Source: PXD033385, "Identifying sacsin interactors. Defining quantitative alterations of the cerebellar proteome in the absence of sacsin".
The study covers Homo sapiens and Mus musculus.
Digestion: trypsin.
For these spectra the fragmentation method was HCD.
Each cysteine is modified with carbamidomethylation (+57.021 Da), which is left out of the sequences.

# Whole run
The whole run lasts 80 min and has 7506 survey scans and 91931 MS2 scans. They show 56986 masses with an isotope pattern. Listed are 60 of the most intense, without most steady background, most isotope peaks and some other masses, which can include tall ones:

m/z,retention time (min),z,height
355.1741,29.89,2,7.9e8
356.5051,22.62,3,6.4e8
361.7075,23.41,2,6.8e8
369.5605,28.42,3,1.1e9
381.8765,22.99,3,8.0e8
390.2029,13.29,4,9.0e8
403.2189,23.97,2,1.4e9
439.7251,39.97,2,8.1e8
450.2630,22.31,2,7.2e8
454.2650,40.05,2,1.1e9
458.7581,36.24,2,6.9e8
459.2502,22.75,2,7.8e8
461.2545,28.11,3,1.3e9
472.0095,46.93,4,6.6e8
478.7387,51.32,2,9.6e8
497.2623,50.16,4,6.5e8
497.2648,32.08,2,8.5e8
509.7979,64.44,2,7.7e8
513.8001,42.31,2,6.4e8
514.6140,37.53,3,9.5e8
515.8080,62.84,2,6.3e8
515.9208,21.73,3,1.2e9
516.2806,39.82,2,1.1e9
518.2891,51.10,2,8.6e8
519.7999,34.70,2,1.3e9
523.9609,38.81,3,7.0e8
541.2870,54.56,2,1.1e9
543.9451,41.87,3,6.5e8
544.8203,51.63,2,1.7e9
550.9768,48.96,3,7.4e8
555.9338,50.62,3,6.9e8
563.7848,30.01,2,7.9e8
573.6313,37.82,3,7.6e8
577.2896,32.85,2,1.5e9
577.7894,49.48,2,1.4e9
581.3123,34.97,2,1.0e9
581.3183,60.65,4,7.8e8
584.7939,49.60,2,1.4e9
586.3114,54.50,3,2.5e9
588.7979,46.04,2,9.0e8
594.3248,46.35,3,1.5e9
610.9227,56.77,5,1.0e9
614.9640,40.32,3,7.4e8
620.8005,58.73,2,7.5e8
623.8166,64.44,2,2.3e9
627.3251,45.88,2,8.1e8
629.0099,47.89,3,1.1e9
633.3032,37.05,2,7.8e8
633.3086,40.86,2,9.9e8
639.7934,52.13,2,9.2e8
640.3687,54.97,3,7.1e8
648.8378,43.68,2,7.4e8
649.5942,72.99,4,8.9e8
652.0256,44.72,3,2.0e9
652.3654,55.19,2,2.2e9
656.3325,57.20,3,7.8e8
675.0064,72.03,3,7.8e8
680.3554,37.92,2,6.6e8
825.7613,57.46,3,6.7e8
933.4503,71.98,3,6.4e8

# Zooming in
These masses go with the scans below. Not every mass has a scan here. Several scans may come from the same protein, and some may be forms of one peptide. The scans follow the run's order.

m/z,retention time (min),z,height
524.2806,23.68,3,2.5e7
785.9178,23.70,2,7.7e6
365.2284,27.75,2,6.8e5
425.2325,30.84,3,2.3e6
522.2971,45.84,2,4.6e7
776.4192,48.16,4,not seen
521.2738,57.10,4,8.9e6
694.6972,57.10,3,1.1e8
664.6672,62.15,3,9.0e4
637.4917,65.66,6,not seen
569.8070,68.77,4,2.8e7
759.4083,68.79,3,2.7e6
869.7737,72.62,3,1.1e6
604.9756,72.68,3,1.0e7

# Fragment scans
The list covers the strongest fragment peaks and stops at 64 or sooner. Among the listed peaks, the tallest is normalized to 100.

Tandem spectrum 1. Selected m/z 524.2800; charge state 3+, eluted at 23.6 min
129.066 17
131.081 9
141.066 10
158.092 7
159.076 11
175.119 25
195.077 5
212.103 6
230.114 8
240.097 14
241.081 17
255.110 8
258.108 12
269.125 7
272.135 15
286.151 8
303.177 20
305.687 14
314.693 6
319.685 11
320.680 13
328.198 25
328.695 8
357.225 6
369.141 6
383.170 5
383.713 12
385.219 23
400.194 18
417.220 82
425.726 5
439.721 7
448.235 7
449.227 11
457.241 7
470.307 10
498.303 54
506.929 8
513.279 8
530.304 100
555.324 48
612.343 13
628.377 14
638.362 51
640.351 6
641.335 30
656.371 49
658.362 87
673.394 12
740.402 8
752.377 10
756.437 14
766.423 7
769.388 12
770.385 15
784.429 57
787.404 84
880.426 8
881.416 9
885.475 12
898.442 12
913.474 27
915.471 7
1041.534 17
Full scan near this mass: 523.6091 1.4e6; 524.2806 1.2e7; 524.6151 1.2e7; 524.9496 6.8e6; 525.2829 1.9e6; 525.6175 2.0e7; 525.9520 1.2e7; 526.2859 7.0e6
Putative peptide: DRIIGTQEQLNQR (0.99)
Protein: Spectrin beta chain (Sptbn2, Q68FG2)
Ions assigned: y1 (175.12); y2 (303.18); y3 (417.22); y4 (530.30); y5 (658.36); y6 (787.40); y7 (915.47); b2 (272.14); b3 (385.22); b4 (498.30); b5 (555.32); b6 (656.37); b7 (784.43); b8 (913.47); b8^2 (457.24); b9 (1041.53); y1-17 (158.09); y2-17 (286.15); y3-17 (400.19); y4-17 (513.28); y5-17 (641.34); y6-18 (769.39); y6-17 (770.39); y7-17 (898.44); y7-18^2 (449.23); b2-17 (255.11); b6-18 (638.36); b6-18^2 (319.69); b7-18 (766.42); b7-18^2 (383.71); b8-18^2 (448.24); a3 (357.23); a4 (470.31); a6 (628.38); a7 (756.44); a8 (885.48); internal GT-28 (131.08); internal GT-18 (141.07); internal GT (159.08); internal TQ-18 (212.10); internal TQ (230.11); internal QE-18 (240.10); internal QE (258.11)

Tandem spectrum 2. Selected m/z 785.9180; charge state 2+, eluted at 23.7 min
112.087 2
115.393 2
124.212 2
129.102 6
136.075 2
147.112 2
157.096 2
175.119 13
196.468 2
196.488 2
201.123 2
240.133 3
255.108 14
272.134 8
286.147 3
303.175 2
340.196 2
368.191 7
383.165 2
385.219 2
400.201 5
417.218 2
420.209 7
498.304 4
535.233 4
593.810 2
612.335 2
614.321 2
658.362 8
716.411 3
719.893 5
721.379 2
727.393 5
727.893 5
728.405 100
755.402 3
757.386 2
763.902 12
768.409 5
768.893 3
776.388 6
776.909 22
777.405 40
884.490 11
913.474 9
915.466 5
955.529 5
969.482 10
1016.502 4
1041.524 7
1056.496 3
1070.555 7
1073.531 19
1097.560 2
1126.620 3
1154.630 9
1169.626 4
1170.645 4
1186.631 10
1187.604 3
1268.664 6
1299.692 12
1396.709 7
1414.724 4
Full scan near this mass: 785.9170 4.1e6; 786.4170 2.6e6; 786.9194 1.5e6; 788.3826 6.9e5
The same neutral mass as scan 1, at another charge and at about the same time. Shared peaks include that scan's b4, b8, b9, y1, y2, y3, y5 and y7.
Putative peptide: DRIIGTQEQLNQR (0.99)
Protein: Spectrin beta chain (Sptbn2, Q68FG2)
Ions assigned: y1 (175.12); y2 (303.18); y3 (417.22); y5 (658.36); y7 (915.47); y8 (1016.50); y9 (1073.53); y10 (1186.63); y10^2 (593.81); y11 (1299.69); y12^2 (728.41); b2 (272.13); b3 (385.22); b4 (498.30); b8 (913.47); b9 (1041.52); b10 (1154.63); b11 (1268.66); b12 (1396.71); y2-17 (286.15); y3-17 (400.20); y9-17 (1056.50); y12-17^2 (719.89); b2-17 (255.11); b3-17 (368.19); a10 (1126.62); parent-18^2 (776.91); parent-17^2 (777.41); R-17 immonium (112.09)

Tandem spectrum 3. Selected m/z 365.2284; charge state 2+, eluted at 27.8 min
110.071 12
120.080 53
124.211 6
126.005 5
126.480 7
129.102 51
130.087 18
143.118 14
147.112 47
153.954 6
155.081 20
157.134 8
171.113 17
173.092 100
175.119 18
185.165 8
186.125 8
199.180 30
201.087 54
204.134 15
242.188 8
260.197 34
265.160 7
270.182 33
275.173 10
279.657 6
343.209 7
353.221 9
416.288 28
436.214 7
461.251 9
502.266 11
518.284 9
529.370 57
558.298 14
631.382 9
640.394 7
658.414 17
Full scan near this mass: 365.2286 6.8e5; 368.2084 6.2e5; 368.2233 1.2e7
Putative peptide: AELGVLK (0.90)
Protein: DNA excision repair protein ERCC-6-like (Ercc6l, Q8BHK9) (or a close relative)
Ions assigned: y1 (147.11); y2 (260.20); y4 (416.29); y5 (529.37); y6 (658.41); b2 (201.09); y1-18 (129.10); y1-17 (130.09); y2-18 (242.19); a2 (173.09); internal LG-28 (143.12); internal LG (171.11); internal LGV (270.18)

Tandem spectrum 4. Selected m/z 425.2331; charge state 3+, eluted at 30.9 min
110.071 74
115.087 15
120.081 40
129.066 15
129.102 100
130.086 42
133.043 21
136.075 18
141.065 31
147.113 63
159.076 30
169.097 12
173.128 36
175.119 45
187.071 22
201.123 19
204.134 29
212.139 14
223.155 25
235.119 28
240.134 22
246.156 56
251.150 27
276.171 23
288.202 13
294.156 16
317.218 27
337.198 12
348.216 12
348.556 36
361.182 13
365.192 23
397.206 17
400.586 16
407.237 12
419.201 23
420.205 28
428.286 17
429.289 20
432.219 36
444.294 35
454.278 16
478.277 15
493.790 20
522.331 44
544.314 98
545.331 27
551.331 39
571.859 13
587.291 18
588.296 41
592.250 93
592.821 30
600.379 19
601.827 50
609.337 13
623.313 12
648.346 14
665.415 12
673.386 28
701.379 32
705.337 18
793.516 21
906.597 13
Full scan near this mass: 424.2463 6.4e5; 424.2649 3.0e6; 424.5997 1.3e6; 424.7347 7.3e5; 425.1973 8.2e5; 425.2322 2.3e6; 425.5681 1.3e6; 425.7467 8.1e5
Putative peptide: ADTGRDLTGVLR (0.99)
Protein: Spectrin beta chain (Sptbn2, Q68FG2)
Ions assigned: y1 (175.12); y2 (288.20); y4 (444.29); y9^2 (493.79); y10^2 (544.31); y11^2 (601.83); b2 (187.07); y11-18^2 (592.82); a2 (159.08)

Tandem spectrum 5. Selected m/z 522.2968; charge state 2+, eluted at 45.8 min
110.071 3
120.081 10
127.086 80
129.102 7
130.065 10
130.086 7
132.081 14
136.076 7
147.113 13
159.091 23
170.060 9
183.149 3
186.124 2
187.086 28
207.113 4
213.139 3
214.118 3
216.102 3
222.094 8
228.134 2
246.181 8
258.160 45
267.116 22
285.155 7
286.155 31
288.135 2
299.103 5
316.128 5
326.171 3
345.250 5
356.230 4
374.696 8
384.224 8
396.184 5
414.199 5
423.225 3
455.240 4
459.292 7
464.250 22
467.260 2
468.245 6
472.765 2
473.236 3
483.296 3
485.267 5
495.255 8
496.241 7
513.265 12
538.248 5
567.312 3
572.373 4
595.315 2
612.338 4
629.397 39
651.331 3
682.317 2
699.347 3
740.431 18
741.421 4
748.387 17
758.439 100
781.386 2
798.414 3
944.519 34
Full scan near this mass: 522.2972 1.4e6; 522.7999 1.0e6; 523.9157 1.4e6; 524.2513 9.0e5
Putative peptide: VWEGLNVVK (0.99)
Protein: Nucleoside diphosphate kinase (Nme1nme2, E9PZF0) (or a close relative)
Ions assigned: y1 (147.11); y2 (246.18); y3 (345.25); y4 (459.29); y5 (572.37); y6 (629.40); y7 (758.44); y8 (944.52); y8^2 (472.77); b2 (286.16); b6 (699.35); b7 (798.41); y1-18 (129.10); y1-17 (130.09); y7-18 (740.43); y7-17 (741.42); y8-17^2 (464.25); b6-17 (682.32); b7-17 (781.39); a2 (258.16); internal NV-28 (186.12); internal NV (214.12); internal LN (228.13); internal GLN (285.16); internal WE-28 (288.14); internal WE (316.13); internal GLNV (384.22); internal EGLN (414.20); W immonium (159.09)

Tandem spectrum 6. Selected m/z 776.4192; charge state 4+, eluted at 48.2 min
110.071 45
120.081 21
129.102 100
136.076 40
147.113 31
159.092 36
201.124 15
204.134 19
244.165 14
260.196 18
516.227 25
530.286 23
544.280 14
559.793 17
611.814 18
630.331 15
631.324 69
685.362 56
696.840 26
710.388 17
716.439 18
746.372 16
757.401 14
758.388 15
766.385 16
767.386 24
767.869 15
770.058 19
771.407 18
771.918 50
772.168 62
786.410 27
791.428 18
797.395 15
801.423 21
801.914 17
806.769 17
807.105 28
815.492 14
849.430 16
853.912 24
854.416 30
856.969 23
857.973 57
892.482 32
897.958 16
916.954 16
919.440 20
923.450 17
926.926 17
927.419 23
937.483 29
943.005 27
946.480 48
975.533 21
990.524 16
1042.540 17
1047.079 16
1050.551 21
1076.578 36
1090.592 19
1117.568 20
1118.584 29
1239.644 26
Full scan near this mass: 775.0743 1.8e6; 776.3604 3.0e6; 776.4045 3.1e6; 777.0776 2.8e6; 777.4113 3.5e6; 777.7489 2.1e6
Putative peptide: AHRPTLDALREQAAALPPALSHTPEVQGR (0.90)
Protein: Spectrin beta chain (Sptbn2, Q68FG2)
Ions assigned: y6 (685.36); y7 (786.41); y22^3 (771.41); b7 (791.43); b9 (975.53); b15^2 (801.42); b16^2 (857.97); b19^2 (990.52); b20^2 (1047.08); b21^2 (1090.59); b23^3 (806.77); b14-17^2 (757.40); parent-18^4 (771.92); parent-17^4 (772.17); H immonium (110.07); b23^3 isotope (807.11)

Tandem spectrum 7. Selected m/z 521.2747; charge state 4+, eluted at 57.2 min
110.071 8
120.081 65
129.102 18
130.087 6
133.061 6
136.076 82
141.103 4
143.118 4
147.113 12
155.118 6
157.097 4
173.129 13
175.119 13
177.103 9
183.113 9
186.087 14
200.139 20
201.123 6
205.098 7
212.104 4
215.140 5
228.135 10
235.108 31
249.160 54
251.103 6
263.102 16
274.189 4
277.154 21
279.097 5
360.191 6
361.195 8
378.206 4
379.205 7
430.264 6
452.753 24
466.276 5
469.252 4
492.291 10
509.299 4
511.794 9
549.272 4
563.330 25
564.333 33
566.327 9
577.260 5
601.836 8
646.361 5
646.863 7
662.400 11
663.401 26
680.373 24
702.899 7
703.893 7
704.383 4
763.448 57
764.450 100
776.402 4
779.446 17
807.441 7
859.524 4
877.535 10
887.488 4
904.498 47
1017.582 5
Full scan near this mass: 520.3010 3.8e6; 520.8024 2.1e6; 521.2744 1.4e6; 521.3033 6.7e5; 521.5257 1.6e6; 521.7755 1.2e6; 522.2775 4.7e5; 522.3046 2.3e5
Putative peptide: NLEGYVGFANLPNQVYRK (0.99)
Protein: Septin-7 (Septin7, O55131)
Ions assigned: y1 (147.11); y3 (466.28); y6 (807.44); y7 (904.50); y7^2 (452.75); y8 (1017.58); y8^2 (509.30); y10^2 (601.84); b2 (228.14); b5 (577.26); y1-18 (129.10); y1-17 (130.09); a2 (200.14); F immonium (120.08); Y immonium (136.08)
Likely also present: YLTVAAVFR (2+), giving y1 (175.12); b2 (277.15); y4 (492.29); y5 (563.33); y6 (662.40); y7 (763.45)

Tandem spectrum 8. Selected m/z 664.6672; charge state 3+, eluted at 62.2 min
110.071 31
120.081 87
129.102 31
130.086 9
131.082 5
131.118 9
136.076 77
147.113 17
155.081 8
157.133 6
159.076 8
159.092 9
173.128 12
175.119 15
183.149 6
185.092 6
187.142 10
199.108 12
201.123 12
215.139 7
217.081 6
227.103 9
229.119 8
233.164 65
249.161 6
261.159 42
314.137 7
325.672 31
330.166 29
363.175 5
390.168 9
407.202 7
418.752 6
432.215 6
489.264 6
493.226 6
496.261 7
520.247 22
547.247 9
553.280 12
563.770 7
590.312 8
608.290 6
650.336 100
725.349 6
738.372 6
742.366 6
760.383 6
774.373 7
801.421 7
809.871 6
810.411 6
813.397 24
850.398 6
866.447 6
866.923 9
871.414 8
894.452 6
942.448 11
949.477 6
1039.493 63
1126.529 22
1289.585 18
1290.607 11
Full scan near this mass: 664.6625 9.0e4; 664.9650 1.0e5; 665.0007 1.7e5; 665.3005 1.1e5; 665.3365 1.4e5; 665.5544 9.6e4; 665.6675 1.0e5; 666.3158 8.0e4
Putative peptide: LFLTDLYSPEYPGPSHR (0.99)
Protein: Septin-7 (Septin7, O55131)
Ions assigned: y1 (175.12); y4 (496.26); y5 (553.28); y6 (650.34); y6^2 (325.67); y7 (813.40); y7^2 (407.20); y8 (942.45); y9 (1039.49); y9^2 (520.25); y10 (1126.53); y10^2 (563.77); y11 (1289.59); y14^2 (809.87); b2 (261.16); b5 (590.31); a2 (233.16); internal PG (155.08); internal SP (185.09); internal LT-28 (187.14); internal PE-28 (199.11); internal DL-28 (201.12); internal LT (215.14); internal TD (217.08); internal PE (227.10); internal DL (229.12); internal LTD (330.17); internal TDLY (493.23); H immonium (110.07); F immonium (120.08); Y immonium (136.08)

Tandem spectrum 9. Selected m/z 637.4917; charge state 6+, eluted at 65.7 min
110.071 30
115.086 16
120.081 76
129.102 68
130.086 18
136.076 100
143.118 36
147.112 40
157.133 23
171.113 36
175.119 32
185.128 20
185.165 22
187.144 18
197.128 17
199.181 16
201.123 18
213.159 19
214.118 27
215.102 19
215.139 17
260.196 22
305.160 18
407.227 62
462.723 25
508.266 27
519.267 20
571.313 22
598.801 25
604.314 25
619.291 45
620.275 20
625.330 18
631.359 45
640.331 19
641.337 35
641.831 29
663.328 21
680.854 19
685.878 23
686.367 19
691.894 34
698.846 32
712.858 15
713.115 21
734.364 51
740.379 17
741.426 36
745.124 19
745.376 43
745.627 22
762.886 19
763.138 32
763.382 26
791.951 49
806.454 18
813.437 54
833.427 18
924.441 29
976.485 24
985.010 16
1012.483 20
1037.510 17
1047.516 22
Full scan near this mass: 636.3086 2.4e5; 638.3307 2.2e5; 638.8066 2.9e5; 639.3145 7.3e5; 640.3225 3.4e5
Putative peptide: KHEAIETDIVAYSGRVQAVDAVAAELAAEHYHDIK (0.90)
Protein: Spectrin beta chain (Sptbn2, Q68FG2)
Ions assigned: y1 (147.11); y2 (260.20); y8 (1012.48); y10^2 (598.80); y11^2 (663.33); y12^2 (698.85); y13^2 (734.36); b8 (924.44); b8^2 (462.72); b9^2 (519.27); b11^2 (604.31); b18^2 (985.01); y1-18 (129.10); y1-17 (130.09); H immonium (110.07); Y immonium (136.08)

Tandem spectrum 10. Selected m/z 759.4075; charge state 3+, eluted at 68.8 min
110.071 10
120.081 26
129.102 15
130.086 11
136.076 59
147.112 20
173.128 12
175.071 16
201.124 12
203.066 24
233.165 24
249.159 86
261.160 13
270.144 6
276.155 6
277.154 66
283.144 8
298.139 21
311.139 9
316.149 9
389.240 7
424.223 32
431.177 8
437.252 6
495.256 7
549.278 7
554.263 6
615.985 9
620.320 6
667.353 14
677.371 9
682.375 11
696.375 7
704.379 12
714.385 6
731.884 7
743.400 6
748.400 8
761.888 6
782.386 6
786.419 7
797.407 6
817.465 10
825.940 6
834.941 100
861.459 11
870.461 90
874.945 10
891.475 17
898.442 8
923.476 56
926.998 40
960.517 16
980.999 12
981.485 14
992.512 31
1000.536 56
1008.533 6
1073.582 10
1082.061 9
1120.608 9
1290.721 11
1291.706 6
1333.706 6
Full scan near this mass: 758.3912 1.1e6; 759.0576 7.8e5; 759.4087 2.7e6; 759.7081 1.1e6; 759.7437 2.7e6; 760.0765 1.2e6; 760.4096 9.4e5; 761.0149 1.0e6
Putative peptide: LYFIAPSGHGLKPLDIEFMK (0.99)
Protein: Septin-7 (Septin7, O55131)
Ions assigned: y1 (147.11); y4 (554.26); y5 (667.35); y8 (992.51); y9 (1120.61); y11 (1290.72); y12^2 (714.39); y14^2 (786.42); y15^2 (834.94); y16^2 (870.46); y17^2 (927.00); y18^2 (1000.54); y19^2 (1082.06); b2 (277.15); b3 (424.22); y1-18 (129.10); y1-17 (130.09); y15-18^2 (825.94); y16-18^2 (861.46); b13-18^2 (682.38); a2 (249.16); internal FI-28 (233.17); internal FI (261.16); internal YF-28 (283.14); internal YF (311.14); internal YFIA (495.26); internal PSGHGL (549.28); H immonium (110.07); F immonium (120.08); Y immonium (136.08)

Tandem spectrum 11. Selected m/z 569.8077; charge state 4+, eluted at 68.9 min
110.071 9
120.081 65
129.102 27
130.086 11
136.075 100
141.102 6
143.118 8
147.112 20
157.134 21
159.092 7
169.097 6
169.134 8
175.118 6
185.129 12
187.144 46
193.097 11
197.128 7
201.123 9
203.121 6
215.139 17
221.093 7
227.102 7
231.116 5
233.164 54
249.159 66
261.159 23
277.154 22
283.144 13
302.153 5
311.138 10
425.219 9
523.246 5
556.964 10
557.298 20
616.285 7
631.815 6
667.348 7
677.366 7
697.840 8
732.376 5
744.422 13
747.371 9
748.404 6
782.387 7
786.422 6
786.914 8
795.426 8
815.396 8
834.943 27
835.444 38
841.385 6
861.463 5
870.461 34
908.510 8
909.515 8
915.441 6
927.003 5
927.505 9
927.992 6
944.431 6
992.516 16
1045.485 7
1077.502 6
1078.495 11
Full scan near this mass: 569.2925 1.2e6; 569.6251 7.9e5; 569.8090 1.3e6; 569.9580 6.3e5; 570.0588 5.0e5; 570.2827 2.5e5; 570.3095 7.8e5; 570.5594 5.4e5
The same neutral mass as scan 10, at another charge and at about the same time. Recurring here: scan 10's b2, y1, y5, y8, y14^2, y15^2, y16^2 and y17^2.
Putative peptide: LYFIAPSGHGLKPLDIEFMK (0.99)
Protein: Septin-7 (Septin7, O55131)
Ions assigned: y1 (147.11); y3 (425.22); y5 (667.35); y8 (992.52); y14^2 (786.42); y15^2 (834.94); y15^3 (556.96); y16^2 (870.46); y17^2 (927.00); b2 (277.15); y1-18 (129.10); y1-17 (130.09); y16-18^2 (861.46); a2 (249.16); internal AP-28 (141.10); internal IA-28 (157.13); internal AP (169.10); internal IA (185.13); internal FI-28 (233.16); internal FI (261.16); internal YF-28 (283.14); internal YF (311.14); H immonium (110.07); F immonium (120.08); Y immonium (136.08); y15^2 isotope (835.44); y17^2 isotope (927.51)

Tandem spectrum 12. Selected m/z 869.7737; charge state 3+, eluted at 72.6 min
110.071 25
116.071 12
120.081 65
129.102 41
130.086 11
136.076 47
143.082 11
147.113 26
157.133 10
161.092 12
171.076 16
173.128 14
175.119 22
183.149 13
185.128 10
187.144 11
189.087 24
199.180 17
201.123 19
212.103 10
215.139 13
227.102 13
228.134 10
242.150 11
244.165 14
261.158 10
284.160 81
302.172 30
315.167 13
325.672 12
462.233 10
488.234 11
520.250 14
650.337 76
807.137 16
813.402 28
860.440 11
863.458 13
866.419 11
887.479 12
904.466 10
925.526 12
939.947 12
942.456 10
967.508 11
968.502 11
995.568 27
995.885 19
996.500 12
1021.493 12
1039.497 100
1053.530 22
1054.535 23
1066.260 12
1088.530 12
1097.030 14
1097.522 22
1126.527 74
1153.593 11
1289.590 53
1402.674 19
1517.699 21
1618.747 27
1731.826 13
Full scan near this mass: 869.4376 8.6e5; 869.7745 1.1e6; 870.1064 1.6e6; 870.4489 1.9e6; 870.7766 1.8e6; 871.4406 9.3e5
Compared with scan 8, the neutral mass is about 615.32 Da heavier. Shared peaks include scan 8's y1, y6, y6^2, y7, y9, y9^2, y10 and y11.
Putative peptide: STLINSLFLTDLYSPEYPGPSHR (0.99)
Protein: Septin-7 (Septin7, O55131)
Ions assigned: y1 (175.12); y6 (650.34); y6^2 (325.67); y7 (813.40); y9 (1039.50); y9^2 (520.25); y10 (1126.53); y11 (1289.59); y12 (1402.67); y13 (1517.70); y14 (1618.75); y15 (1731.83); y15^2 (866.42); y16^2 (939.95); y17^2 (996.50); y19^2 (1097.03); b2 (189.09); b3 (302.17); y9-18 (1021.49); y19-17^2 (1088.53); b2-18 (171.08); b3-18 (284.16); a2 (161.09); internal SL-28 (173.13); internal TL-28 (187.14); internal SL (201.12); internal TL (215.14); internal PE (227.10); internal IN (228.13); internal LF (261.16); internal INS (315.17); internal NSLF (462.23); H immonium (110.07); F immonium (120.08); Y immonium (136.08); y19^2 isotope (1097.52)

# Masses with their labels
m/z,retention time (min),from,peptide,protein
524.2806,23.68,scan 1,DRIIGTQEQLNQR,Sptbn2
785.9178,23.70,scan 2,DRIIGTQEQLNQR,Sptbn2
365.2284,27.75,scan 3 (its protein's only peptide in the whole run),AELGVLK,Ercc6l (or a close relative) (rests on one peptide)
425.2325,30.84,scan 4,ADTGRDLTGVLR,Sptbn2
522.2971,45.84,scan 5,VWEGLNVVK,Nme1nme2 (or a close relative)
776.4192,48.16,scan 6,AHRPTLDALREQAAALPPALSHTPEVQGR,Sptbn2
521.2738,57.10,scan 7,NLEGYVGFANLPNQVYRK,Septin7
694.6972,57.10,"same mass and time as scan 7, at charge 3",NLEGYVGFANLPNQVYRK,Septin7
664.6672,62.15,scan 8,LFLTDLYSPEYPGPSHR,Septin7
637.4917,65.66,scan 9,KHEAIETDIVAYSGRVQAVDAVAAELAAEHYHDIK,Sptbn2
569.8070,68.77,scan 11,LYFIAPSGHGLKPLDIEFMK,Septin7
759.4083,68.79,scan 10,LYFIAPSGHGLKPLDIEFMK,Septin7
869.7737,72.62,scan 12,STLINSLFLTDLYSPEYPGPSHR,Septin7
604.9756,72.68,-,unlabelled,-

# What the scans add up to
- Scans 1, 2, 4, 6 and 9: 4 peptides of Spectrin beta chain (Sptbn2, Q68FG2). These scans cover residues 466-500, 667-678, 798-826 and 927-939 of its 2388 residues.
- Scans 7, 8, 10, 11 and 12: 4 peptides of Septin-7 (Septin7, O55131). These scans cover residues 25-42, 63-85 and 161-180 of its 436 residues.